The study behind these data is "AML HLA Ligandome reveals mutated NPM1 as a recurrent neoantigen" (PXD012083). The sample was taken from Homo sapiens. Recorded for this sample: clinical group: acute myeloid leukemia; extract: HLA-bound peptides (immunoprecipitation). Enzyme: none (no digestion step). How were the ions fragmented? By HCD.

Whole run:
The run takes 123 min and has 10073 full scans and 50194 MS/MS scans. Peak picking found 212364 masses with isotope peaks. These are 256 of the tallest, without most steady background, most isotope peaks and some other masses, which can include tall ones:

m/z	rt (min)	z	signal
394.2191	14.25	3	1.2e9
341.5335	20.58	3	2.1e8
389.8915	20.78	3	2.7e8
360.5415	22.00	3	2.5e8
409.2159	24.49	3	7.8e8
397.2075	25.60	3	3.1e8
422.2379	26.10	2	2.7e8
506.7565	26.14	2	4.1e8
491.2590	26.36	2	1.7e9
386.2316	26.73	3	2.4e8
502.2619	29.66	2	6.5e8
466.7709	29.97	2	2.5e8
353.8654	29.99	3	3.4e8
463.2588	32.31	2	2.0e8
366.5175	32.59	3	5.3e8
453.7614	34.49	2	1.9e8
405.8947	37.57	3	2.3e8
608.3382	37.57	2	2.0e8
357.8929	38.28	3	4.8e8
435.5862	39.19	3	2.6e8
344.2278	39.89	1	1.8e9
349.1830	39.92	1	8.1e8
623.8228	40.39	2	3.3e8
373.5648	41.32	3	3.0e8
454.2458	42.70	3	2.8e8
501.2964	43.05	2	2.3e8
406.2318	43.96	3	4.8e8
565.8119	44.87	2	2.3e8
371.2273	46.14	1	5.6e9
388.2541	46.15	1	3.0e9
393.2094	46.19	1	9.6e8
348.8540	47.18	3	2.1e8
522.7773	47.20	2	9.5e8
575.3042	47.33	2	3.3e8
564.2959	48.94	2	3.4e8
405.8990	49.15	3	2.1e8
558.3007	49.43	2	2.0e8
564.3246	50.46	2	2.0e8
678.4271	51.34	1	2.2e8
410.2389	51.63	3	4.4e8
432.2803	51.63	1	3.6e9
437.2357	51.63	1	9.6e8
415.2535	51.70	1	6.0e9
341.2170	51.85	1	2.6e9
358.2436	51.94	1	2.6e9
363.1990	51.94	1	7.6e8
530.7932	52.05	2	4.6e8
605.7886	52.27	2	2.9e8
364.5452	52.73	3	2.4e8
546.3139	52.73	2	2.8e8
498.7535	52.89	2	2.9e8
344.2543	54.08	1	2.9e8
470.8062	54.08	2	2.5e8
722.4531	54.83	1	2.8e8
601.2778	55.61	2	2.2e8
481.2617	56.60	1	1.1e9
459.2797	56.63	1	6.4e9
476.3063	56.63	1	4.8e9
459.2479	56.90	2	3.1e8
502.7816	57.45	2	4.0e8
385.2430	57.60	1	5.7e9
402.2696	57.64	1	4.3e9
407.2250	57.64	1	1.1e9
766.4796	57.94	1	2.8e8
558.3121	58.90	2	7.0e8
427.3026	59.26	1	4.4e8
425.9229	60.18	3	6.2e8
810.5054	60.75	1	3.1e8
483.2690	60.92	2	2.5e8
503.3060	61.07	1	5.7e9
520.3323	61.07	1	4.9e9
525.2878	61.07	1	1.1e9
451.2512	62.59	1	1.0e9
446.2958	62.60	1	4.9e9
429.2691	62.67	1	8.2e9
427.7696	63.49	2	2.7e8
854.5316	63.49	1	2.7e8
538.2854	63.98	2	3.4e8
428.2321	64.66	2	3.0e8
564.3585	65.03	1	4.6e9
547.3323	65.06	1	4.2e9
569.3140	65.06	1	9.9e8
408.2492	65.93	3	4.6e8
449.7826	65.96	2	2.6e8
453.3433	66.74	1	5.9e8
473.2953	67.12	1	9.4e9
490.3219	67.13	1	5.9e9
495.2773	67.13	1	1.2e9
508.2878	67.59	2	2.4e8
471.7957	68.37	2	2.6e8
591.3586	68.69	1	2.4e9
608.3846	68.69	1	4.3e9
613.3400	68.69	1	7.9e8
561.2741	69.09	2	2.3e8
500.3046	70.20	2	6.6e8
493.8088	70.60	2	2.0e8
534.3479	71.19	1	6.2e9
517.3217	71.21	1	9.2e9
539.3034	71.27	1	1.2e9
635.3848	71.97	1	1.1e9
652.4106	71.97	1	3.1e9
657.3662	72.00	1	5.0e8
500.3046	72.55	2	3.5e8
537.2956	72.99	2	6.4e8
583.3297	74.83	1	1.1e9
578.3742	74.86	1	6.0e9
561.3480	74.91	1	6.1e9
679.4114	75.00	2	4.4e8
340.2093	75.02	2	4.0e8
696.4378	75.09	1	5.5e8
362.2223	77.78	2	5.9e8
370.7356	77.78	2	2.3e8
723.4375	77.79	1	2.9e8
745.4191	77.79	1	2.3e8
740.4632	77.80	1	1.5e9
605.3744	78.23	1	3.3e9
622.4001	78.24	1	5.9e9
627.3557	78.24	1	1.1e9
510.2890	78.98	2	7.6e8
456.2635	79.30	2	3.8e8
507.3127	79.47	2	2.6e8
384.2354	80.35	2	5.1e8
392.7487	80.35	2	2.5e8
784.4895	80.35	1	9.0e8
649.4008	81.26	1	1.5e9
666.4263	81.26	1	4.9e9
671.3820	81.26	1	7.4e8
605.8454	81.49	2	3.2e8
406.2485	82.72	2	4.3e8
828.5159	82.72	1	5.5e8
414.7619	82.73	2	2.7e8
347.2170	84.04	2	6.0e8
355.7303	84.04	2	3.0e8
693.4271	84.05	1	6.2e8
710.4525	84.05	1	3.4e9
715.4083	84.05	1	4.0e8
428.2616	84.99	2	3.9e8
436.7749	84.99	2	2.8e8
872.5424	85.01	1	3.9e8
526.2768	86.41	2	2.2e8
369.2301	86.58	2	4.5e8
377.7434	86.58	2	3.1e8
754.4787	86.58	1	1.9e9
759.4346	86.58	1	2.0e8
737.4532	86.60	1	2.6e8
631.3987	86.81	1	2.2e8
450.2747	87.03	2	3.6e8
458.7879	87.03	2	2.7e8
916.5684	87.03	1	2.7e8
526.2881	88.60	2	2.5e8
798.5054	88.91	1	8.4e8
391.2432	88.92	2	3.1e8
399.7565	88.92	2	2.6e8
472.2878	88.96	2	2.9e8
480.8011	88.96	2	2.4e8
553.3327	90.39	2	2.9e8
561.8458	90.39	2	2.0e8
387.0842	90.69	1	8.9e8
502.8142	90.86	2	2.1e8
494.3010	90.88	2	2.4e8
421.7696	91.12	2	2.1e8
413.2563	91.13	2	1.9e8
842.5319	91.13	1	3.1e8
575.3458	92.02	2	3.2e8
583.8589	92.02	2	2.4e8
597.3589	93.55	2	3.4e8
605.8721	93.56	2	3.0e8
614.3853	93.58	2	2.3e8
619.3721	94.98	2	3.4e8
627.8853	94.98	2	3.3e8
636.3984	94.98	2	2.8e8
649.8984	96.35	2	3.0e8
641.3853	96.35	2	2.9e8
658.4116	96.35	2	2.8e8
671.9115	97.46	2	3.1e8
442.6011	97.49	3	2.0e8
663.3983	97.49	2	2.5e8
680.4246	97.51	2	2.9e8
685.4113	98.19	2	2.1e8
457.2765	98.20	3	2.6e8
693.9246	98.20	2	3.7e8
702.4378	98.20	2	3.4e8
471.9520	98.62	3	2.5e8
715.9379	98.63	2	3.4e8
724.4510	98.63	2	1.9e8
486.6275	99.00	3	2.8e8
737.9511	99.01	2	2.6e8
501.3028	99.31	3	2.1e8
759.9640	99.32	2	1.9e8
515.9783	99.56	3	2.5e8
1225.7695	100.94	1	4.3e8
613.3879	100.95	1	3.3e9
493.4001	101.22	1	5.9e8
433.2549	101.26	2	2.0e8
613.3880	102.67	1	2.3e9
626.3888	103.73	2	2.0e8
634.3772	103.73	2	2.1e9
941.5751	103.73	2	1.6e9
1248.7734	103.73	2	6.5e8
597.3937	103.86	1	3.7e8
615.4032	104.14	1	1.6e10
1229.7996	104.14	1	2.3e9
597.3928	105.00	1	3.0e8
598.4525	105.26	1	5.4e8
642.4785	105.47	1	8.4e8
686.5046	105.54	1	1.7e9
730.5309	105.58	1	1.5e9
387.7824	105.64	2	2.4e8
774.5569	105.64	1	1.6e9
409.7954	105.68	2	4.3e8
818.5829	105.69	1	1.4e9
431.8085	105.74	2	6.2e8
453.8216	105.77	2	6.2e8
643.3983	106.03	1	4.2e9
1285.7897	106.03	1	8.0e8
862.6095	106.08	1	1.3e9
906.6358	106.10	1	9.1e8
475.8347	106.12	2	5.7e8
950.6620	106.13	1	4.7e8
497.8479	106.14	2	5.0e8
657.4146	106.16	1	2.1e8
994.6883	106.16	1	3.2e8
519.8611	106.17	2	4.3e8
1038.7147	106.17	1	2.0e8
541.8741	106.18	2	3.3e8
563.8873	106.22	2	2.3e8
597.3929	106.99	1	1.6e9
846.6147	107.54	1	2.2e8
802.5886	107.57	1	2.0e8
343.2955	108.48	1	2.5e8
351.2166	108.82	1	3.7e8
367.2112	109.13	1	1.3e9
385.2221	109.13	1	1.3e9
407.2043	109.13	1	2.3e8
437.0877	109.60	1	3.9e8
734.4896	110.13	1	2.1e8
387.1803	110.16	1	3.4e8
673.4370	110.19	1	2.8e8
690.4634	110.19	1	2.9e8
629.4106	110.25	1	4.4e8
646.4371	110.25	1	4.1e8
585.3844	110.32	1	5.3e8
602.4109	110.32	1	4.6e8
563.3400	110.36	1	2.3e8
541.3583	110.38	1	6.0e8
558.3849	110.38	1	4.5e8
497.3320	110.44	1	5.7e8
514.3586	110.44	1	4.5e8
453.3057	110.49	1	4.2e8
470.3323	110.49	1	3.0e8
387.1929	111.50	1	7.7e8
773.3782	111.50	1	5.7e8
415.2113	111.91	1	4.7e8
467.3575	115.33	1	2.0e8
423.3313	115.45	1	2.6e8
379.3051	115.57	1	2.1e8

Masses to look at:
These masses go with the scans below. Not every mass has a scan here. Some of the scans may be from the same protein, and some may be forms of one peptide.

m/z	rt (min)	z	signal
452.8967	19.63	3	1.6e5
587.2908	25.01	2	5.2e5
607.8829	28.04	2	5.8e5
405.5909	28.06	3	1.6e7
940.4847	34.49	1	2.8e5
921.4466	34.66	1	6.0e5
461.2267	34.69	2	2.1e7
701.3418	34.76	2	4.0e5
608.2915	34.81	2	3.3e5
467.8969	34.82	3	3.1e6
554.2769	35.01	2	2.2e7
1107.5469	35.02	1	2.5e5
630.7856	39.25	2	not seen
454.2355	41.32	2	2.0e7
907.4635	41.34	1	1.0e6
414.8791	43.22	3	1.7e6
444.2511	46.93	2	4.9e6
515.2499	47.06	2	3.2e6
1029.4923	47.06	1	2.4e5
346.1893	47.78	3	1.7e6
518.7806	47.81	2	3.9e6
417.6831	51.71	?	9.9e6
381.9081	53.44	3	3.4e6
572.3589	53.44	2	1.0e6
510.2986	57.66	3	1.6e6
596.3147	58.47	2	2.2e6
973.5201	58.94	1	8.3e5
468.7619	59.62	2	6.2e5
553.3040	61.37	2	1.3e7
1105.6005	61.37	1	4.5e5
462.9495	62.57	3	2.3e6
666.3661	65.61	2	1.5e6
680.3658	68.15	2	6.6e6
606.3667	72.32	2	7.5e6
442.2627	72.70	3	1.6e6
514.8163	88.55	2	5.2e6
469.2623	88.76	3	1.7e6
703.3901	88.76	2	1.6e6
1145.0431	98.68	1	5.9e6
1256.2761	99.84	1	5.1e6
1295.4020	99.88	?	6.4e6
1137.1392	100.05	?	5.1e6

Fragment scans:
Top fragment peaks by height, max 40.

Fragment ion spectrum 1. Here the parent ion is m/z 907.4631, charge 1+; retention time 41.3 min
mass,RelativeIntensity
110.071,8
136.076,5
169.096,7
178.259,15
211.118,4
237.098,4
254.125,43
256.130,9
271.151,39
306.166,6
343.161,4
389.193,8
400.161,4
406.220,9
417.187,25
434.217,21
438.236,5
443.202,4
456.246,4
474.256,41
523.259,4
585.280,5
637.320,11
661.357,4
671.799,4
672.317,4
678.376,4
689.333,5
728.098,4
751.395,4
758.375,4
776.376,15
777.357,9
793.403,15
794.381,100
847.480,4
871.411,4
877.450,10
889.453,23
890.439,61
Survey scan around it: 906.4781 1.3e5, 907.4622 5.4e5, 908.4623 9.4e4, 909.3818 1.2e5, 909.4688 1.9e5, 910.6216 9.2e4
Ions assigned: 136.08: Imm-Y; 169.10: internal-PA; 256.13: internal-PAS; 271.15: b2; 306.17: y3; 343.16: internal-PASS; 406.22: a3; 434.22: b3; 456.25: y5-H2O; 474.26: y5; 585.28: b5-NH3; 637.32: y6; 689.33: b6; 776.38: b7; 889.45: parent-H2O; 890.44: parent-NH3
Proposed sequence: NRYPASSL
Reliability: 99%
Protein: Transmembrane protein 59 (TMEM59, Q9BXS4)

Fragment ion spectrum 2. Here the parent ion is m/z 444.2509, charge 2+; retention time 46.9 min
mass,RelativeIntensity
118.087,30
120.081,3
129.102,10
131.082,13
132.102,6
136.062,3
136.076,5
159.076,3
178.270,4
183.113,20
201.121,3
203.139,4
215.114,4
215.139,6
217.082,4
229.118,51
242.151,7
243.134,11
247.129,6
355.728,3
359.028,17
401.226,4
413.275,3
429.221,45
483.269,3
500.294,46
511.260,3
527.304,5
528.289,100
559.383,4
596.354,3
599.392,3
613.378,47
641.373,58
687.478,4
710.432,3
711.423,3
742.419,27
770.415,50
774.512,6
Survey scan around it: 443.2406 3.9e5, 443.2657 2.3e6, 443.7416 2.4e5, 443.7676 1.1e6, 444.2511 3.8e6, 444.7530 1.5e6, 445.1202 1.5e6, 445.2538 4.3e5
Ions assigned: 118.09: y1; 215.11: b4 2+; 215.14: internal-LE-CO; 229.12: y2-H2O; 243.13: internal-LE; 247.13: y2; 401.23: a4; 429.22: b4; 500.29: a5; 511.26: b5-NH3; 528.29: b5; 613.38: a6; 641.37: b6; 742.42: a7; 770.42: b7
Proposed sequence: RSGQVLEV
Reliability: 80%
Other candidates: another sequence or form 20%
Protein: V-type proton ATPase subunit B, brain isoform (ATP6V1B2, P21281) (or a close relative), if the peptide is right

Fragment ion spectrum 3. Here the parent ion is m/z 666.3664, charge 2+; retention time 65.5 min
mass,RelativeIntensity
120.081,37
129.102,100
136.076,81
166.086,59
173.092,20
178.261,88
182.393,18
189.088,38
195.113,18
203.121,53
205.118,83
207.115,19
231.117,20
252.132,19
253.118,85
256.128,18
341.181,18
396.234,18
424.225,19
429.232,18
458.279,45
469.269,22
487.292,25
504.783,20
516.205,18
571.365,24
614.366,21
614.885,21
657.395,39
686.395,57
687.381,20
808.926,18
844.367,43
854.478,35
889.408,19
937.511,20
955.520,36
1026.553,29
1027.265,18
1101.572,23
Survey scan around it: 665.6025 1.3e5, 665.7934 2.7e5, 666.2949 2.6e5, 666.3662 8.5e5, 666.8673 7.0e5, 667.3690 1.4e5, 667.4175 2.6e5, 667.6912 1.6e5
Ions assigned: 203.12: a2; 205.12: y2; 231.12: b2; 341.18: internal-PATA; 458.28: b4; 469.27: b9-H2O 2+; 504.78: b10-H2O 2+; 571.37: b5; 686.40: b6; 854.48: b8; 937.51: b9-H2O; 955.52: b9; 1026.55: b10
Proposed sequence: VMKVIDPATATSV
Reliability: 99%
Protein: T-complex protein 1 subunit delta (CCT4, P50991)

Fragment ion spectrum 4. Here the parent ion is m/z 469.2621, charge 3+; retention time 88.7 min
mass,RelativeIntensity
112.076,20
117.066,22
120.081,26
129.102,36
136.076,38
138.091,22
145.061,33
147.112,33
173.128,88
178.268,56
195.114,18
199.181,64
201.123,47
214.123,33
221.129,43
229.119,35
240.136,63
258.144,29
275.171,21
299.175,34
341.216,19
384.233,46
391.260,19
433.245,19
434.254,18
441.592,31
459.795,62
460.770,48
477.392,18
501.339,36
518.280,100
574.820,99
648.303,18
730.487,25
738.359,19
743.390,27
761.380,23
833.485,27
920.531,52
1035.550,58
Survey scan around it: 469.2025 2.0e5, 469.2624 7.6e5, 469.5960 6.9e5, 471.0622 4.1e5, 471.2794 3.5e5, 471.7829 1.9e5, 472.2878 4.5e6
Ions assigned: 117.07: a2; 129.10: y1-H2O; 138.09: y2 2+; 145.06: b2; 147.11: y1; 173.13: internal-SL-CO; 201.12: internal-SL; 229.12: internal-LD; 240.14: b3-H2O; 258.14: b3; 275.17: y2; 460.77: y8 2+; 501.34: y4; 518.28: y9 2+; 574.82: y10 2+; 730.49: y6; 833.49: y7; 920.53: y8; 1035.55: y9
Proposed sequence: GSLLDSCTKLLQK
Reliability: 99%
Protein: T-complex protein 1 subunit delta (CCT4, P50991)

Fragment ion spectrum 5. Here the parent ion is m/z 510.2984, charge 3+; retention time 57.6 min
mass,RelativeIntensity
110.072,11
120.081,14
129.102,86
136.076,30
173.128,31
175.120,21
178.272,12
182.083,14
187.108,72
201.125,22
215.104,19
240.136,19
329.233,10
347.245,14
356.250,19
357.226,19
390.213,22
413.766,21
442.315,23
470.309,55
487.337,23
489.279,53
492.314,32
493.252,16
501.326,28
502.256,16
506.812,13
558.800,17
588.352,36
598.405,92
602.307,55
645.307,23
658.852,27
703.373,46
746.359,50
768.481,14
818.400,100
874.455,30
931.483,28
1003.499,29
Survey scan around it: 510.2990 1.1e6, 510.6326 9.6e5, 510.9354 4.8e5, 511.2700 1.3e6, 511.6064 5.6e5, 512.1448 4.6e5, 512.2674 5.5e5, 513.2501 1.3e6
Ions assigned: 173.13: internal-SI-CO; 175.12: y1; 187.11: internal-DV-CO; 201.13: internal-SI; 215.10: internal-DV; 329.23: a3; 347.25: b6-H2O 2+; 356.25: b6 2+; 357.23: b3; 390.21: y3; 413.77: b7 2+; 442.32: a4; 470.31: b4; 489.28: y4; 588.35: y5; 598.41: b5; 703.37: y6; 818.40: y7; 931.48: y8
Proposed sequence: RSILKIDDVVNTR
Reliability: 99%
Protein: T-complex protein 1 subunit delta (CCT4, P50991)

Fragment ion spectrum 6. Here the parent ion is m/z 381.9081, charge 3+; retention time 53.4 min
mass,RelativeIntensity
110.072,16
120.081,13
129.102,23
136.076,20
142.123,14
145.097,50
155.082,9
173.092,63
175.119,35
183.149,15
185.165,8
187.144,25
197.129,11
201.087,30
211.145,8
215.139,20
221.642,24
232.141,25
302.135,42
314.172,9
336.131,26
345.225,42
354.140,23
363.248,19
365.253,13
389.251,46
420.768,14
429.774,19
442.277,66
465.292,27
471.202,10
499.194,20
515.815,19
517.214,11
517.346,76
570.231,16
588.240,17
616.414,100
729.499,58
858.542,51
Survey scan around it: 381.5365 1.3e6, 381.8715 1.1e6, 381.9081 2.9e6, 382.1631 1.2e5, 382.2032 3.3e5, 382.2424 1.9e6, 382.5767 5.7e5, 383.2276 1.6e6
Ions assigned: 145.10: internal-TA-CO; 155.08: internal-TA-H2O; 173.09: internal-TA; 175.12: y1; 187.14: a2; 197.13: b2-H2O; 201.09: internal-AE; 215.14: b2; 302.14: internal-TAE; 314.17: internal-AEI; 365.25: y6 2+; 389.25: y3; 420.77: y7-H2O 2+; 429.77: y7 2+; 465.29: y8 2+; 515.82: y9 2+; 517.35: y4; 616.41: y5; 729.50: y6; 858.54: y7
Proposed sequence: LTAEIVKTIR
Reliability: 99%
Protein: Lon protease homolog, mitochondrial (LONP1, P36776)

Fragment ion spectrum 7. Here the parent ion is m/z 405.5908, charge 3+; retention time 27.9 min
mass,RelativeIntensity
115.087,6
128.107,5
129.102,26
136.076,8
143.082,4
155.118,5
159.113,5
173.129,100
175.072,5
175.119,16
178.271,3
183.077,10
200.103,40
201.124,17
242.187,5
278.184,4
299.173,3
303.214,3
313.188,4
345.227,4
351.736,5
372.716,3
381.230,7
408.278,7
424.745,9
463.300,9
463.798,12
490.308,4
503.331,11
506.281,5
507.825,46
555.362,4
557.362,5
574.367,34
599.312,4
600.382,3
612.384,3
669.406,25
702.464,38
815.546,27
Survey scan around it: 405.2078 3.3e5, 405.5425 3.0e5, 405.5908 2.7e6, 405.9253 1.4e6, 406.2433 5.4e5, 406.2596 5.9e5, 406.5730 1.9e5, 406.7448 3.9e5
Ions assigned: 173.13: a2; 175.12: y1; 200.10: internal-AQ; 201.12: b2; 242.19: internal-IK; 299.17: internal-VAQ; 303.21: y2; 313.19: internal-AQI; 351.74: y6 2+; 408.28: y7 2+; 463.30: y8-H2O 2+; 463.80: y8-NH3 2+; 503.33: y4; 507.83: y9 2+; 557.36: y10 2+; 574.37: y5; 702.46: y6; 815.55: y7
Proposed sequence: TVAQIKATVKR
Reliability: 99%
Protein: BPTF-associated chromatin complex component 1 (BACC1, Q8IXM2)

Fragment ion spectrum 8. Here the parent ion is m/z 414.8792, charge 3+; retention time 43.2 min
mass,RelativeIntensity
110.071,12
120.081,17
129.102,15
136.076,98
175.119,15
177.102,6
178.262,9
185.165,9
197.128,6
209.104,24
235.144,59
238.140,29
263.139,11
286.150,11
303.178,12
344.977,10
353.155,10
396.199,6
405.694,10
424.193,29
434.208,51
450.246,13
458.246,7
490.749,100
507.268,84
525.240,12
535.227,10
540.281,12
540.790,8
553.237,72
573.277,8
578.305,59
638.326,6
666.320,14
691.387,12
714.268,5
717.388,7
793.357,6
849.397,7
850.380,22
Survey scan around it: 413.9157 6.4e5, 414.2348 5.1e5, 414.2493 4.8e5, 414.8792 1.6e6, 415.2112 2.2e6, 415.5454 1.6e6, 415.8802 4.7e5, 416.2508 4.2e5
Ions assigned: 136.08: Imm-Y; 175.12: y1; 235.14: a2; 238.14: y4 2+; 263.14: b2; 405.69: y7 2+; 434.21: y8 2+; 458.25: y4-NH3; 490.75: y9 2+; 540.28: y10 2+; 573.28: y5-NH3; 793.36: y7-NH3; 849.40: y8-H2O; 850.38: y8-NH3
Proposed sequence: YVIGGYDGRSR
Reliability: 99%
Protein: Kelch-like protein 12 (KLHL12, Q53G59)

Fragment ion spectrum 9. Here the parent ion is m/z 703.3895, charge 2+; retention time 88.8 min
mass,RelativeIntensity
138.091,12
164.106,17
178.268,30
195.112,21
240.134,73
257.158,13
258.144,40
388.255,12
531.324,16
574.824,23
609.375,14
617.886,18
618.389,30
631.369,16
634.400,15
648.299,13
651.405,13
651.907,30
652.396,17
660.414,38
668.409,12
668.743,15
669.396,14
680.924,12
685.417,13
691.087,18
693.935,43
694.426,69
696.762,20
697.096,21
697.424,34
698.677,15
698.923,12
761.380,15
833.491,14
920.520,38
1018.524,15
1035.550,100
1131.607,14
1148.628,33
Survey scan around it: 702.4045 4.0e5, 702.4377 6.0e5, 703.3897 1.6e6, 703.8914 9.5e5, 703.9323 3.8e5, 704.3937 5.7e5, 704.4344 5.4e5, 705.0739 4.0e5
Same neutral mass as scan 4, in a different charge state and at about the same time. Shared peaks include scan 4's b3, y7, y8, y9 and y10 2+.
Ions assigned: 240.13: b3-H2O; 257.16: y2-H2O; 258.14: b3; 388.26: y3; 574.82: y10 2+; 631.37: y11 2+; 833.49: y7; 920.52: y8; 1018.52: b10; 1035.55: y9; 1131.61: b11; 1148.63: y10
Proposed sequence: GSLLDSCTKLLQK
Reliability: 99%
Protein: T-complex protein 1 subunit delta (CCT4, P50991)

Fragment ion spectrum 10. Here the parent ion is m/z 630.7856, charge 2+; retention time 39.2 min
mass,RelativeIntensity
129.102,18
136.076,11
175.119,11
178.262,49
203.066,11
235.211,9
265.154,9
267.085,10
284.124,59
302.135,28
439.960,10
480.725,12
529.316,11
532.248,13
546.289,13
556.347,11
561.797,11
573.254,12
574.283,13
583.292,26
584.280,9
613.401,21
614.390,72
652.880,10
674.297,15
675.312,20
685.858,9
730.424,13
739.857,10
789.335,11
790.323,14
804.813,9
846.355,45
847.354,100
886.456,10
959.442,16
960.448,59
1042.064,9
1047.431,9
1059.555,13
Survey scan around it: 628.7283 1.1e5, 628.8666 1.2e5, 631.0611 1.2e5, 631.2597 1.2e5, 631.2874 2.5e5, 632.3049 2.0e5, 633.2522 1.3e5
Ions assigned: 175.12: y1; 203.07: b2; 284.12: b3-H2O; 302.14: b3; 573.25: y5; 674.30: y6; 789.34: y7; 846.36: y8; 959.44: y9
Proposed sequence: DSVLGDTASCHR
Reliability: 99%
Protein: Transmembrane protein 59 (TMEM59, Q9BXS4)

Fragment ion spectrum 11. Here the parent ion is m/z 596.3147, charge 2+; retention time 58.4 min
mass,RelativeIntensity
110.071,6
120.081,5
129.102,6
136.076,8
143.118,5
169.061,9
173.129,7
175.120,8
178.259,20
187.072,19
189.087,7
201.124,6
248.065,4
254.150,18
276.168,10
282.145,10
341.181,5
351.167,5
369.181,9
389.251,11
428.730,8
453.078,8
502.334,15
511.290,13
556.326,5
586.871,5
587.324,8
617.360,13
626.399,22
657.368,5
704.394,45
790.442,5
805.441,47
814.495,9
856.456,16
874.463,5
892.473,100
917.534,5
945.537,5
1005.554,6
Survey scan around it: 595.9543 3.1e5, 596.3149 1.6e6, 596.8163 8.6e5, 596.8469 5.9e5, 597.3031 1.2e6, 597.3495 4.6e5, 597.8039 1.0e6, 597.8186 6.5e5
Ions assigned: 169.06: b2-H2O; 173.13: internal-IS-CO; 175.12: y1; 187.07: b2; 189.09: internal-ST; 201.12: internal-IS; 276.17: y2; 282.15: b3-H2O; 369.18: b4-H2O; 389.25: y3; 502.33: y4; 617.36: y5; 704.39: y6; 805.44: y7; 874.46: y8-H2O; 892.47: y8; 1005.55: y9
Proposed sequence: EGISTSDIITR
Reliability: 99%
Protein: Choline-phosphate cytidylyltransferase A (PCYT1A, P49585) (or a close relative)

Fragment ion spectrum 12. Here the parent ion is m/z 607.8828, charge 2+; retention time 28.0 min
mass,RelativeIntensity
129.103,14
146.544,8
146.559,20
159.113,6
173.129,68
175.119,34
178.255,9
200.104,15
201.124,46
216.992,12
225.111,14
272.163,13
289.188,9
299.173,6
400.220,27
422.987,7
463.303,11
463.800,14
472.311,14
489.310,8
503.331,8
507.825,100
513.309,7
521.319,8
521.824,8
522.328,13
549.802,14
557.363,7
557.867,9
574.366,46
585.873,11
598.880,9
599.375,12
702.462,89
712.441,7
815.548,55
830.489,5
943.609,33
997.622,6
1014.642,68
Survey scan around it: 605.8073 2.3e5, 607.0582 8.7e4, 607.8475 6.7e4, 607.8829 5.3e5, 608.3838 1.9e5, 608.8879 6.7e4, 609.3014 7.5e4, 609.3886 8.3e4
The same neutral mass as scan 7, in a different charge state and at about the same time. The peaks in common include that scan's b2, y1, y4, y5, y6, y7, y9 2+ and y10 2+.
Ions assigned: 173.13: a2; 175.12: y1; 200.10: internal-AQ; 201.12: b2; 272.16: b3; 299.17: internal-VAQ; 400.22: b4; 463.30: y8-H2O 2+; 463.80: y8-NH3 2+; 472.31: y8 2+; 503.33: y4; 507.83: y9 2+; 513.31: b5; 557.36: y10 2+; 557.87: y10 2+ M+1; 574.37: y5; 598.88: parent-H2O 2+; 599.38: parent-NH3 2+; 702.46: y6; 712.44: b7; 815.55: y7; 943.61: y8; 997.62: y9-NH3; 1014.64: y9
Proposed sequence: TVAQIKATVKR
Reliability: 99%
Protein: BPTF-associated chromatin complex component 1 (BACC1, Q8IXM2)

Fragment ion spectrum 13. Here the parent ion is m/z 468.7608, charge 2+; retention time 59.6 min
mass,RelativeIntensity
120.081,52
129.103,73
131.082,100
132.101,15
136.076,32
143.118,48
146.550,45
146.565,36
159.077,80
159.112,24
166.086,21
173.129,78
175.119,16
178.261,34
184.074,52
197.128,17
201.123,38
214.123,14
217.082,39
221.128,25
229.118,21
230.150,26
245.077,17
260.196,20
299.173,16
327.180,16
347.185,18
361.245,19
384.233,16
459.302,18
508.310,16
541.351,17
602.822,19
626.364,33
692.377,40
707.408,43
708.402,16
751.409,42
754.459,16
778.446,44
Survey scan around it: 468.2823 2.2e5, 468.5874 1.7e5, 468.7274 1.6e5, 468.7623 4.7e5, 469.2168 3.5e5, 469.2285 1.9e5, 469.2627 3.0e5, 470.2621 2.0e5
Ions assigned: 120.08: Imm-F; 131.08: a2; 132.10: y1; 159.08: b2; 260.20: y2; 361.25: y3; 508.31: y4; 707.41: y7; 778.45: y8
Proposed sequence: SAAGAAFTKL
Reliability: 99%
Protein: BPTF-associated chromatin complex component 1 (BACC1, Q8IXM2)

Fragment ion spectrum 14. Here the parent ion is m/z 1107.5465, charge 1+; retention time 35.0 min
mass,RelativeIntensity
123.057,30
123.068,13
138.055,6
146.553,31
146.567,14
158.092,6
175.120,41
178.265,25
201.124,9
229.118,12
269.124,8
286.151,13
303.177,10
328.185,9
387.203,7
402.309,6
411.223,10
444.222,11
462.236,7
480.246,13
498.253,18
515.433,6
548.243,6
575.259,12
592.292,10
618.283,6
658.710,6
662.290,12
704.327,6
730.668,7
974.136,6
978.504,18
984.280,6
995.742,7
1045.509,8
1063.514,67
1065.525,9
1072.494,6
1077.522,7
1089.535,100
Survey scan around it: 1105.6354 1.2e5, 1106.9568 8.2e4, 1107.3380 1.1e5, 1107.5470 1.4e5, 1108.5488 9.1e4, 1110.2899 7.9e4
Ions assigned: 175.12: y1; 201.12: a2; 229.12: b2; 303.18: y2; 328.19: b3; 498.25: b5-H2O; 575.26: y5-NH3; 592.29: y5; 662.29: y6-NH3; 704.33: b7; 978.50: y9; 1089.54: parent-H2O
Proposed sequence: EVVTSMGTQR
Reliability: 99%
Protein: Kelch-like protein 12 (KLHL12, Q53G59)

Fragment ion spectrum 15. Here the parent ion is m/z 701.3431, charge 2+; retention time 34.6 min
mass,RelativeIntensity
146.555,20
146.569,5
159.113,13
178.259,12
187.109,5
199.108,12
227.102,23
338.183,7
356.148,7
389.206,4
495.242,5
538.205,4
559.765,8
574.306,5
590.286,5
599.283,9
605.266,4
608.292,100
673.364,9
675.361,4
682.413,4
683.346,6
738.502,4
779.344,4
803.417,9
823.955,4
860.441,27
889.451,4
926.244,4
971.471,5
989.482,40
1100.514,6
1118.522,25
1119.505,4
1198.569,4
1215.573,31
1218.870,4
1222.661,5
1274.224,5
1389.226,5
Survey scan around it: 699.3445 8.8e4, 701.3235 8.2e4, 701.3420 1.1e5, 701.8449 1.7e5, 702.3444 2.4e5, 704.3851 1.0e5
Ions assigned: 159.11: a2; 187.11: b2; 199.11: internal-PE-CO; 227.10: internal-PE; 338.18: y2; 356.15: internal-PEE; 495.24: y9 2+; 559.77: y10 2+; 574.31: y4; 599.28: y11-H2O 2+; 608.29: y11 2+; 675.36: y5; 803.42: y7; 860.44: y8; 971.47: y9-H2O; 989.48: y9; 1100.51: y10-H2O; 1118.52: y10; 1198.57: y11-NH3; 1215.57: y11
Proposed sequence: SVPEEGGATHVYR
Reliability: 99%
Protein: A-kinase-interacting protein 1 (AKIP1, Q9NQ31)

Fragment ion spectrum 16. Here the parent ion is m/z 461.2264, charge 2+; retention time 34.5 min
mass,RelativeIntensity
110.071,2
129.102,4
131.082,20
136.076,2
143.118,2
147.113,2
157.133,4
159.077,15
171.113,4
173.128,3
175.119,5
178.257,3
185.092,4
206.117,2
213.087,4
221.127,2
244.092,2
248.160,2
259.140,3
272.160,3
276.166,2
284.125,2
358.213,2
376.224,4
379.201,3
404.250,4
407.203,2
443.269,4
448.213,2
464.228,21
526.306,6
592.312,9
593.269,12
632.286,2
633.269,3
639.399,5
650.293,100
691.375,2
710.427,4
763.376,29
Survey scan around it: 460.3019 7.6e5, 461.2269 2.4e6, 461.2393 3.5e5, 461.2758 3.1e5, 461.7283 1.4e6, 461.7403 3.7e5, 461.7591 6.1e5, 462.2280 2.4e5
Ions assigned: 131.08: a2; 143.12: internal-IG-CO; 159.08: b2; 171.11: internal-IG; 175.12: y1; 244.09: internal-GEG; 259.14: y2-NH3; 272.16: b3; 276.17: y2; 407.20: y3; 464.23: y4; 593.27: y5; 632.29: y6-H2O; 633.27: y6-NH3; 650.29: y6; 763.38: y7
Proposed sequence: SAIGEGMTR
Reliability: 99%
Protein: V-type proton ATPase subunit B, brain isoform (ATP6V1B2, P21281) (or a close relative)

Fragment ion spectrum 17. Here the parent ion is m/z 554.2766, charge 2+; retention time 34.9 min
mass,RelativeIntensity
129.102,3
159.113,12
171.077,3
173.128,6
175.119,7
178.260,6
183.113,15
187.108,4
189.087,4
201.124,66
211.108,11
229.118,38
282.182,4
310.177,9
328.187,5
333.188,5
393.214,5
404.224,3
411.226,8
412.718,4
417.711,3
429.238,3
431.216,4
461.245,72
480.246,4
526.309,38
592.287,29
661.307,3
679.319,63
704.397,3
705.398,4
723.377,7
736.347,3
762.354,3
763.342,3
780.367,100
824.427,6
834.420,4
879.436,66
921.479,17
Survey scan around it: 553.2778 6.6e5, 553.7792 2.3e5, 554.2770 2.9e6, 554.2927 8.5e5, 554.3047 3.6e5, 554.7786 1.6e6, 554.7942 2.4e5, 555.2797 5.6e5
Same neutral mass as scan 14, in a different charge state and at about the same time. The peaks in common include that scan's b2, b3, y1 and y5.
Ions assigned: 171.08: internal-TS-H2O; 175.12: y1; 189.09: internal-TS; 201.12: a2; 211.11: b2-H2O; 229.12: b2; 310.18: b3-H2O; 328.19: b3; 404.22: y3; 411.23: b4-H2O; 429.24: b4; 431.22: y8-H2O 2+; 461.25: y4; 592.29: y5; 661.31: y6-H2O; 679.32: y6; 762.35: y7-H2O; 763.34: y7-NH3; 780.37: y7; 879.44: y8
Proposed sequence: EVVTSMGTQR
Reliability: 99%
Protein: Kelch-like protein 12 (KLHL12, Q53G59)
Likely also present: SVPTFKDGTR, 2+, precursor 554.29. Ions: 187.11: b2; 333.19: y3; 723.38: y6; 824.43: y7; 921.48: y8

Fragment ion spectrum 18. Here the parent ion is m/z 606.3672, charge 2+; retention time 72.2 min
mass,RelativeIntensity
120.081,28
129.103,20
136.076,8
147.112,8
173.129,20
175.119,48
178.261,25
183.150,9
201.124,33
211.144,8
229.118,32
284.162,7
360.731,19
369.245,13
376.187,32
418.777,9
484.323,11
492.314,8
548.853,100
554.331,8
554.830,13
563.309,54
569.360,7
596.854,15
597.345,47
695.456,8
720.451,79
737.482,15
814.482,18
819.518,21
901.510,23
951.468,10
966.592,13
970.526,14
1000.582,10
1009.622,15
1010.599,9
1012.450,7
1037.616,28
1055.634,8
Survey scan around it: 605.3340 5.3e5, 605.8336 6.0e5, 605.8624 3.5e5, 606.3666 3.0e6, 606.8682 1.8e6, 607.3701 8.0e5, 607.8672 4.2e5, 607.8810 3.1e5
Ions assigned: none made
Proposed sequence: unknown

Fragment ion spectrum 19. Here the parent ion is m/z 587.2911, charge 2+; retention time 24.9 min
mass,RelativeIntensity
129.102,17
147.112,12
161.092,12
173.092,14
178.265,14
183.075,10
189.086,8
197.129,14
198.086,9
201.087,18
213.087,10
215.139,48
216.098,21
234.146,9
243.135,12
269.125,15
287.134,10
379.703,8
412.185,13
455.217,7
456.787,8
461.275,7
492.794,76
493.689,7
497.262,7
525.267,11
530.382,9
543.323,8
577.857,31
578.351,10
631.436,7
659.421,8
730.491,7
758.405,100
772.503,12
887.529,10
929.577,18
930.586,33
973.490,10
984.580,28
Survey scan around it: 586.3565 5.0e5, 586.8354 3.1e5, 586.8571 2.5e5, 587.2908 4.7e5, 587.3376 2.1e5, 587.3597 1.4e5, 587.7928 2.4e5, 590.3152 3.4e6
Ions assigned: 129.10: y1-H2O; 147.11: y1; 173.09: a2; 183.08: b2-H2O; 201.09: b2; 234.15: y2; 269.13: internal-ASQ-H2O; 287.13: internal-ASQ; 379.70: y7 2+; 412.19: internal-PAEN; 461.28: y4; 525.27: internal-PAENI; 758.41: y7; 973.49: y9
Proposed sequence: EASQPAENISK
Reliability: 95%
Protein: A-kinase-interacting protein 1 (AKIP1, Q9NQ31)
Likely also present: STPDLEVRKK, 2+, precursor 586.84. Ions: 189.09: b2; 659.42: y5; 772.50: y6; 887.53: y7; 984.58: y8

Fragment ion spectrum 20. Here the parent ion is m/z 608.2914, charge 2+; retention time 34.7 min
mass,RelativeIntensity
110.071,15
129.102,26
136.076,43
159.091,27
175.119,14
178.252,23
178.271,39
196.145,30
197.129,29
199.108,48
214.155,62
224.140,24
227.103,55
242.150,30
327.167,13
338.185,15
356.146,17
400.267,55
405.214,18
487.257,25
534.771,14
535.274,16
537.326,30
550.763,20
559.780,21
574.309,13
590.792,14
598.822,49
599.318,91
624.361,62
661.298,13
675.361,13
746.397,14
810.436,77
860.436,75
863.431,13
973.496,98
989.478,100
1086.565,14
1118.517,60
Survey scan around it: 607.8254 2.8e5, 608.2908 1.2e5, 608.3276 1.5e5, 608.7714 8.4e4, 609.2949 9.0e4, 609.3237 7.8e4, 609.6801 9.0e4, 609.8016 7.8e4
Relative to scan 15, this peptide measures about 186.10 Da lighter. The peaks in common include scan 15's y2, y4, y5, y8, y9 and y10.
Ions assigned: 110.07: Imm-H; 136.08: Imm-Y; 175.12: y1; 199.11: a2; 227.10: b2; 338.19: y2; 356.15: b3; 550.76: y10-H2O 2+; 574.31: y4; 675.36: y5; 746.40: y6; 860.44: y8; 989.48: y9; 1118.52: y10
Proposed sequence: PEEGGATHVYR
Reliability: 99%
Protein: A-kinase-interacting protein 1 (AKIP1, Q9NQ31)
Likely also present: QLYWSHPRK, 2+, precursor 607.83. Ions: 242.15: b2; 400.27: y3; 405.21: b3; 537.33: y4; 624.36: y5; 810.44: y6; 973.50: y7

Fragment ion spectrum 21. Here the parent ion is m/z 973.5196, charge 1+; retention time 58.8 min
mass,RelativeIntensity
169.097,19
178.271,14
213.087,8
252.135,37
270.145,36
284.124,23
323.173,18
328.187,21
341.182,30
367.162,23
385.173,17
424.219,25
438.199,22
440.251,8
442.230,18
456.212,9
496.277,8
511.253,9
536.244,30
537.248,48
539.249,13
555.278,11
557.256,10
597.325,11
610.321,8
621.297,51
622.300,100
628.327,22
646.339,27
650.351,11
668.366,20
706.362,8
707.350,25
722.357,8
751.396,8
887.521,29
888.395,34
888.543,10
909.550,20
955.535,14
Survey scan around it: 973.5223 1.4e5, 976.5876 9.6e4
Against scan 3, this peptide measures about 358.21 Da lighter. Moved by the same mass: scan 3's b6 to 328.19 (b3 here), b8 to 496.28 (b5 here), b9 to 597.33 (b6 here).
Ions assigned: 328.19: b3; 496.28: b5; 597.33: b6; 628.33: y7-H2O; 646.34: y7; 650.35: b7-H2O; 668.37: b7; 751.40: b8-H2O
Proposed sequence: VIDPATATSV
Reliability: 90%
Protein: T-complex protein 1 subunit delta (CCT4, P50991)

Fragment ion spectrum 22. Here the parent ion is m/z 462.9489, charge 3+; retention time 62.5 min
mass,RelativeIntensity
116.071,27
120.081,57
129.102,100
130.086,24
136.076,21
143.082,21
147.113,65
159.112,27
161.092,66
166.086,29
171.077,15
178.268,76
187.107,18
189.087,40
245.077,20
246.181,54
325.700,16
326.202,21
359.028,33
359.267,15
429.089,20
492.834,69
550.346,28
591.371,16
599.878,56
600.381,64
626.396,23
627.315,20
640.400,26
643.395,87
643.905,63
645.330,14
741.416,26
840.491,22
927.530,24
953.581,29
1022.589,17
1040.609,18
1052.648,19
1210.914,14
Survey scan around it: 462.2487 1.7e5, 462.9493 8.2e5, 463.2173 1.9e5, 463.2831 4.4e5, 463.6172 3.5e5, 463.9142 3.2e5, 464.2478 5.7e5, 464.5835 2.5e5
Ions assigned: 129.10: y1-H2O; 130.09: y1-NH3; 147.11: y1; 161.09: a2; 171.08: b2-H2O; 189.09: b2; 246.18: y2; 359.27: y3; 492.83: y8 2+; 550.35: y9 2+; 591.37: y10-NH3 2+; 599.88: y10 2+; 600.38: y10 2+ M+1; 643.40: y11 2+
Proposed sequence: TSVDLRDIKIVK
Reliability: 99%
Protein: T-complex protein 1 subunit delta (CCT4, P50991)

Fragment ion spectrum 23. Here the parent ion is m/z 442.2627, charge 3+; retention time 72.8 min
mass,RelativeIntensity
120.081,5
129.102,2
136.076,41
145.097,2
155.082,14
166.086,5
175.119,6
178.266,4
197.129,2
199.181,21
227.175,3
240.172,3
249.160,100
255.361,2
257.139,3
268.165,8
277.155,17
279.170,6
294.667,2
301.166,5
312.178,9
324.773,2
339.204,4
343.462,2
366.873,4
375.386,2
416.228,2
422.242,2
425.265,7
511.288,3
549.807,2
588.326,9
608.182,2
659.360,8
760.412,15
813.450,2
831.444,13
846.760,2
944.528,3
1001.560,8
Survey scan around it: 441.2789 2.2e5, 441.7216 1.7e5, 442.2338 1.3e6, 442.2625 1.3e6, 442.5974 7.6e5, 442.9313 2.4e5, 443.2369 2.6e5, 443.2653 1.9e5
Ions assigned: 136.08: Imm-Y; 155.08: internal-PG; 175.12: y1; 199.18: a2; 227.18: b2; 249.16: internal-YI-CO; 268.17: internal-IPG; 277.16: internal-YI; 294.67: y4 2+; 312.18: y2; 339.20: internal-PGLA; 366.87: y10 3+; 416.23: y7 2+; 425.27: y3; 511.29: internal-PGLATA; 549.81: y10 2+; 588.33: y4; 659.36: y5; 760.41: y6; 831.44: y7; 944.53: y8; 1001.56: y9
Proposed sequence: LIPGLATAYIHR
Reliability: 99%
Protein: NADH dehydrogenase [ubiquinone] 1 alpha subcomplex subunit 1 (NDUFA1, O15239)

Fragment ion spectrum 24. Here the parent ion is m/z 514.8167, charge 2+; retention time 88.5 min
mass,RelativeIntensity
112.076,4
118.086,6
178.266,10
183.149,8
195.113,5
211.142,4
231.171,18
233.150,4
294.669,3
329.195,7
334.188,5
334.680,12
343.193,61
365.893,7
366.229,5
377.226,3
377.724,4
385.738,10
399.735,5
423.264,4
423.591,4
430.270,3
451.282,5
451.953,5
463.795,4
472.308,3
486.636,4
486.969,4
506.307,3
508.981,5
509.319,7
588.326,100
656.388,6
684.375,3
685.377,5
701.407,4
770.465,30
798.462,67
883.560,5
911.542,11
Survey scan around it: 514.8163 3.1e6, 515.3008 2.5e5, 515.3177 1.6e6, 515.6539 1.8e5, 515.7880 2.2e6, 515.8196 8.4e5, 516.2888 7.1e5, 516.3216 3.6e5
Ions assigned: 118.09: y1; 231.17: y2; 506.31: parent-NH3 2+; 588.33: y5; 685.38: b6; 701.41: y6; 770.47: a7; 798.46: b7; 911.54: b8
Proposed sequence: TLLLEDILV
Reliability: 90%
Other candidates: RNGFLLPLV 5%
Protein: Rho guanine nucleotide exchange factor 12 (ARHGEF12, Q9NZN5)

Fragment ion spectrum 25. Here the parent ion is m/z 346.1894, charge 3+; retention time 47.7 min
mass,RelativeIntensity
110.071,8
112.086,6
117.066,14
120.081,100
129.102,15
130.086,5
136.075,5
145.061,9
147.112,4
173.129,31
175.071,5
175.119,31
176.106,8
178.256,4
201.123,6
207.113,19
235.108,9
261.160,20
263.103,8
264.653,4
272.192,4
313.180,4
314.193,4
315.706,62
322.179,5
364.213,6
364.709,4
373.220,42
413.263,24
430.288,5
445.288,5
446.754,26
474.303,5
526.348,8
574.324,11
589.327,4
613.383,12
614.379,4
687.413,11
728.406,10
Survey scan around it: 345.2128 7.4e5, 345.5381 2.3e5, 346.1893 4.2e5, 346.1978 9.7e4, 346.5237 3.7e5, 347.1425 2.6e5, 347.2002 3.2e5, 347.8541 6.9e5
Ions assigned: 112.09: Imm-R-NH3; 117.07: a2; 120.08: Imm-F; 145.06: b2; 173.13: internal-SI-CO; 175.12: y1; 201.12: internal-SI; 207.11: internal-SF-CO; 235.11: internal-SF; 263.10: internal-FD; 272.19: y4 2+; 314.19: y2-NH3; 315.71: y5 2+; 364.21: y6-H2O 2+; 364.71: y6-NH3 2+; 373.22: y6 2+; 413.26: y3-NH3; 430.29: y3; 446.75: y7 2+; 526.35: y4-NH3; 613.38: y5-NH3; 728.41: y6-NH3
Proposed sequence: GSFDSIVRR
Reliability: 99%
Protein: 3-ketodihydrosphingosine reductase (KDSR, Q06136)

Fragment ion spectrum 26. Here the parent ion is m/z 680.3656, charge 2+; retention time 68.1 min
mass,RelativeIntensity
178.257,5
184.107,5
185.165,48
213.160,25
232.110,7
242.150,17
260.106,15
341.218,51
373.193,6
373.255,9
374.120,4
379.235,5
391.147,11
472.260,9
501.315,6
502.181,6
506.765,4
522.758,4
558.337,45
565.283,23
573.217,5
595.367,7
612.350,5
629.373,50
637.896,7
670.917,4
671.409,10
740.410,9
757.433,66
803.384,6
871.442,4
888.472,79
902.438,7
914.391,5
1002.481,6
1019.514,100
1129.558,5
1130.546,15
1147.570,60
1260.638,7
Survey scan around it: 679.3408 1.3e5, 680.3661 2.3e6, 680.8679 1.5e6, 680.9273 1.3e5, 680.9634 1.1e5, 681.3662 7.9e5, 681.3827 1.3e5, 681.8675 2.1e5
Ions assigned: 185.17: a2; 213.16: b2; 232.11: internal-QM-CO; 242.15: internal-LQ; 260.11: internal-QM; 341.22: b3; 373.19: internal-LQM; 373.26: y3; 391.15: internal-QMM; 472.26: b4; 501.32: y4; 558.34: y5; 612.35: y6-NH3; 629.37: y6; 740.41: y7-NH3; 757.43: y7; 871.44: y8-NH3; 888.47: y8; 1002.48: y9-NH3; 1019.51: y9; 1130.55: y10-NH3; 1147.57: y10
Proposed sequence: VLQMMQAGQRVV
Reliability: 99%
Protein: Lon protease homolog, mitochondrial (LONP1, P36776)

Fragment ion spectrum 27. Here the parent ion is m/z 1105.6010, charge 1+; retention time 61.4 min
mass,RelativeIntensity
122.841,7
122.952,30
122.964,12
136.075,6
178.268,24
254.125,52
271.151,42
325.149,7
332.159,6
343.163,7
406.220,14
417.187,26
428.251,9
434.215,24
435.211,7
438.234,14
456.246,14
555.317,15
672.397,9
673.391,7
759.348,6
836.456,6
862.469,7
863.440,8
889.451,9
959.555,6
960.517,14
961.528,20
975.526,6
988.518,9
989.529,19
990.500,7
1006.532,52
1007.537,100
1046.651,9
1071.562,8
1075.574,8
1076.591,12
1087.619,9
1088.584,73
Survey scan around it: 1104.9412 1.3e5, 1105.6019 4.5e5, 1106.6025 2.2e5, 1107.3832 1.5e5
Relative to scan 1, the neutral mass is about 198.14 Da heavier. Recurring here: that scan's b2 and b3. Shifted by that mass: scan 1's y5 to 672.40 (y7 here).
Ions assigned: 136.08: Imm-Y; 271.15: b2; 332.16: internal-YPA; 343.16: internal-PASS; 406.22: a3; 434.22: b3; 456.25: internal-PASSL; 555.32: internal-PASSLV; 672.40: y7; 759.35: b7-NH3; 889.45: b8; 988.52: b9; 1088.58: parent-NH3
Proposed sequence: NRYPASSLVV
Reliability: 90%
Protein: Transmembrane protein 59 (TMEM59, Q9BXS4)

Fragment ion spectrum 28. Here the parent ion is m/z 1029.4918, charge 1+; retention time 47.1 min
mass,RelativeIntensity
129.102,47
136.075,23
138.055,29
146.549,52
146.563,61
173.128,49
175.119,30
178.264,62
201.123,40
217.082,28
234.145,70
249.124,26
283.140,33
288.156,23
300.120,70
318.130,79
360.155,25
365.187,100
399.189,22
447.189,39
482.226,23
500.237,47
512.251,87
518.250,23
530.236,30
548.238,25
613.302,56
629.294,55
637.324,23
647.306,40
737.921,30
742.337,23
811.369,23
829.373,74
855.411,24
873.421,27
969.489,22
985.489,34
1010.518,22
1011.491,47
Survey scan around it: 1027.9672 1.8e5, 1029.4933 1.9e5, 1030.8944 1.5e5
Ions assigned: 129.10: y1-H2O; 173.13: a2; 201.12: b2; 217.08: internal-SE; 234.15: y2; 249.12: internal-TF; 288.16: b3; 300.12: internal-SET-H2O; 318.13: internal-SET; 365.19: y3; 399.19: b4-H2O; 500.24: b5-H2O; 512.25: y4; 518.25: b5; 613.30: y5; 647.31: b6-H2O; 742.34: y6; 811.37: y7-H2O; 829.37: y7; 1011.49: parent-H2O
Proposed sequence: TVSETFMSK
Reliability: 99%
Protein: SLIT-ROBO Rho GTPase-activating protein 2 (SRGAP2, O75044) (or a close relative)

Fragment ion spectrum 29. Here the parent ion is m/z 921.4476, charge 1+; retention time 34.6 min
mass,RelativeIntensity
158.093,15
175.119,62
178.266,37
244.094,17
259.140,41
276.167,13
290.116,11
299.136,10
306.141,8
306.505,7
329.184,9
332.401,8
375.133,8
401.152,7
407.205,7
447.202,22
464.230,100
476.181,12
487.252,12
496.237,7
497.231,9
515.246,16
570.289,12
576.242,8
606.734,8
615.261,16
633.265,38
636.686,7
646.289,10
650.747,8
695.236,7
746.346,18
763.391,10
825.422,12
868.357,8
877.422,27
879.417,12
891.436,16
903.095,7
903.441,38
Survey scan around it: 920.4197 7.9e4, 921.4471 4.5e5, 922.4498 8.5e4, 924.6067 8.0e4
The same neutral mass as scan 16, in a different charge state and at about the same time. The peaks in common include scan 16's y1, y2, y3 and y4.
Ions assigned: 175.12: y1; 244.09: internal-GEG; 276.17: y2; 290.12: internal-GMT; 329.18: b4; 375.13: internal-GEGM; 407.21: y3; 447.20: y4-NH3; 464.23: y4; 487.25: a6; 497.23: b6-H2O; 515.25: b6; 576.24: y5-NH3; 633.27: y6-NH3; 646.29: b7; 746.35: y7-NH3; 903.44: parent-H2O
Proposed sequence: SAIGEGMTR
Reliability: 99%
Protein: V-type proton ATPase subunit B, brain isoform (ATP6V1B2, P21281) (or a close relative)

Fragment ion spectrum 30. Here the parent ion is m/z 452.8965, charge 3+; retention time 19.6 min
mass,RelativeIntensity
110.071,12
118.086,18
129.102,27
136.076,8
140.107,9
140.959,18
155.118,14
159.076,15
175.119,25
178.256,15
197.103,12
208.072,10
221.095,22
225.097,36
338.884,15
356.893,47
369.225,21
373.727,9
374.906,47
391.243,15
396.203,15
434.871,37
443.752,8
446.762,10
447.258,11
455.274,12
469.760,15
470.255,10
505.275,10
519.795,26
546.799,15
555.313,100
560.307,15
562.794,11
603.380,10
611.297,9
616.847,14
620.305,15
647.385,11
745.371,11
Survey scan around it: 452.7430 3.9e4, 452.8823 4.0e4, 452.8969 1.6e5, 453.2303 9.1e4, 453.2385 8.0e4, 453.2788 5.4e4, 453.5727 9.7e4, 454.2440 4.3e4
Ions assigned: 110.07: Imm-H; 118.09: y1; 197.10: a2; 225.10: b2; 469.76: b9 2+; 505.28: b10 2+; 562.79: b11 2+; 611.30: b12-H2O 2+; 620.31: b12 2+
Proposed sequence: SHAKKATVDADDV
Reliability: 90%
Protein: Transcription initiation factor TFIID subunit 9 (TAF9, Q16594)

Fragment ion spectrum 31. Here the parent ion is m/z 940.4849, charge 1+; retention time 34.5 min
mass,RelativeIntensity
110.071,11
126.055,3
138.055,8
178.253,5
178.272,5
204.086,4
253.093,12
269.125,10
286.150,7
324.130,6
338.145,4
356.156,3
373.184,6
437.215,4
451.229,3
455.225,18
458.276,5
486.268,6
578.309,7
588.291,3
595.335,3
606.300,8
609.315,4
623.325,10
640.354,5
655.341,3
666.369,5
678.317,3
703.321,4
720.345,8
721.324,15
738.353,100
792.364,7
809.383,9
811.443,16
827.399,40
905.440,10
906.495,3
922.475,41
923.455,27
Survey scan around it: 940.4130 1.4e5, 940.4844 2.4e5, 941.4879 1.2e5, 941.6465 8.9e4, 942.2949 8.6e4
Ions assigned: 110.07: Imm-H; 253.09: internal-HD; 286.15: b2; 324.13: internal-HDA; 373.18: b3; 437.22: y4-H2O; 455.23: y4; 486.27: b4; 595.34: a5; 606.30: b5-NH3; 623.33: b5; 655.34: y6; 720.35: b6-H2O; 721.32: b6-NH3; 738.35: b6; 792.36: b7-NH3; 809.38: b7; 811.44: y7; 922.48: parent-H2O; 923.46: parent-NH3
Proposed sequence: ERSIHDAL
Reliability: 50%
Other candidates: ERSLHDAL 25%; ERSLHDAI 25%
Protein: T-complex protein 1 subunit delta (CCT4, P50991) (or a close relative)

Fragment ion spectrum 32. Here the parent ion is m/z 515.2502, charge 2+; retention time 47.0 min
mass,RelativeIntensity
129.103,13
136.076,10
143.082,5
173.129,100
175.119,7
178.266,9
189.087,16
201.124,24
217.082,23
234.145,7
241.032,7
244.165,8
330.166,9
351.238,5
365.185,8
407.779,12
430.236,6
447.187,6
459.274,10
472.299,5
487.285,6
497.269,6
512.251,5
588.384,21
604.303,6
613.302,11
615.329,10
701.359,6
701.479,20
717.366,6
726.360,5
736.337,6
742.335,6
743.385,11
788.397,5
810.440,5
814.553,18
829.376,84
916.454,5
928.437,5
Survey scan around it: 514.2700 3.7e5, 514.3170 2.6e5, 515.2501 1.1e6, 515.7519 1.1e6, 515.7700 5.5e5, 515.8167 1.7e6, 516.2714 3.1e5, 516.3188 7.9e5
The same neutral mass as scan 28, at another charge and at about the same time. Shared peaks include that scan's b2, y2, y3, y4, y5, y6 and y7.
Ions assigned: 129.10: y1-H2O; 173.13: a2; 189.09: internal-SE-CO; 201.12: b2; 217.08: internal-SE; 234.15: y2; 365.19: y3; 512.25: y4; 613.30: y5; 742.34: y6; 829.38: y7; 928.44: y8
Proposed sequence: TVSETFMSK
Reliability: 99%
Protein: SLIT-ROBO Rho GTPase-activating protein 2 (SRGAP2, O75044) (or a close relative)

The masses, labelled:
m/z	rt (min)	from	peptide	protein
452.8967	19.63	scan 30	SHAKKATVDADDV	TAF9
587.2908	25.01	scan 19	EASQPAENISK	AKIP1
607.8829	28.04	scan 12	TVAQIKATVKR	BACC1
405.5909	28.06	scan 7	TVAQIKATVKR	BACC1
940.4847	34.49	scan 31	ERSIHDAL (I or L uncertain)	CCT4 (or a close relative)
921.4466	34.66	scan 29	SAIGEGMTR	ATP6V1B2 (or a close relative)
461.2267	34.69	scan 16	SAIGEGMTR	ATP6V1B2 (or a close relative)
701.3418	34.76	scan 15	SVPEEGGATHVYR	AKIP1
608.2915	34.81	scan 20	PEEGGATHVYR	AKIP1
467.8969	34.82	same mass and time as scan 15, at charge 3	SVPEEGGATHVYR	AKIP1
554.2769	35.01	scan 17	EVVTSMGTQR	KLHL12
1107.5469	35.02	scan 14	EVVTSMGTQR	KLHL12
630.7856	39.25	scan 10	DSVLGDTASCHR	TMEM59
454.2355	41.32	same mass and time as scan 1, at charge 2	NRYPASSL	TMEM59
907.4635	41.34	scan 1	NRYPASSL	TMEM59
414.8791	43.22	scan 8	YVIGGYDGRSR	KLHL12
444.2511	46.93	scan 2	RSGQVLEV (uncertain)	ATP6V1B2 (or a close relative), if the peptide is right
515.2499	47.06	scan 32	TVSETFMSK	SRGAP2 (or a close relative)
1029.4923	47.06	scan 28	TVSETFMSK	SRGAP2 (or a close relative)
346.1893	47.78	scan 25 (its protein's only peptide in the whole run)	GSFDSIVRR	KDSR (rests on one peptide)
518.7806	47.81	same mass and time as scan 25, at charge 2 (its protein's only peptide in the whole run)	GSFDSIVRR	KDSR (rests on one peptide)
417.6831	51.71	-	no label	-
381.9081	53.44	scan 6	LTAEIVKTIR	LONP1
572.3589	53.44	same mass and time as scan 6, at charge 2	LTAEIVKTIR	LONP1
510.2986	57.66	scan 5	RSILKIDDVVNTR	CCT4
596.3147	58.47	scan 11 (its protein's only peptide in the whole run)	EGISTSDIITR	PCYT1A (or a close relative) (rests on one peptide)
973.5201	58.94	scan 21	VIDPATATSV	CCT4
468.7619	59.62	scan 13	SAAGAAFTKL	BACC1
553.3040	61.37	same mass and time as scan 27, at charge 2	NRYPASSLVV	TMEM59
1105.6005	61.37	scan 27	NRYPASSLVV	TMEM59
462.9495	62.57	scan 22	TSVDLRDIKIVK	CCT4
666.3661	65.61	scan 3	VMKVIDPATATSV	CCT4
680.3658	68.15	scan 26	VLQMMQAGQRVV	LONP1
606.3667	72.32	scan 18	no label	-
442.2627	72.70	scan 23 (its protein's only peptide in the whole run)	LIPGLATAYIHR	NDUFA1 (rests on one peptide)
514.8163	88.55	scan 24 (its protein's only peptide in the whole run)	TLLLEDILV	ARHGEF12 (rests on one peptide)
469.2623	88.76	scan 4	GSLLDSCTKLLQK	CCT4
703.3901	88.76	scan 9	GSLLDSCTKLLQK	CCT4
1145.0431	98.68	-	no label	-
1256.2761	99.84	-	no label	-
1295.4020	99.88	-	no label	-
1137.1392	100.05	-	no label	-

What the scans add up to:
- Scans 1, 10 and 27: 3 peptides of Transmembrane protein 59 (TMEM59, Q9BXS4). These scans cover residues 39-50 and 289-298 of its 323 residues.
- Scans 3, 4, 5, 9, 21, 22 and 31: 6 peptides of T-complex protein 1 subunit delta (CCT4, P50991). These scans cover residues 114-126, 191-212, 402-409 and 527-539 of its 539 residues. 1 of the peptides could also come from a close relative.
- Scans 6 and 26: 2 peptides of Lon protease homolog, mitochondrial (LONP1, P36776). These scans cover residues 292-301 and 314-325 of its 959 residues.
- Scans 7, 12 and 13: 2 peptides of BPTF-associated chromatin complex component 1 (BACC1, Q8IXM2). These scans cover residues 13-22 and 72-82 of its 172 residues.
- Scans 8, 14 and 17: 2 peptides of Kelch-like protein 12 (KLHL12, Q53G59). These scans cover residues 332-342 and 548-557 of its 568 residues.
- Scans 15, 19 and 20: 3 peptides of A-kinase-interacting protein 1 (AKIP1, Q9NQ31). These scans cover residues 106-118 and 159-169 of its 210 residues.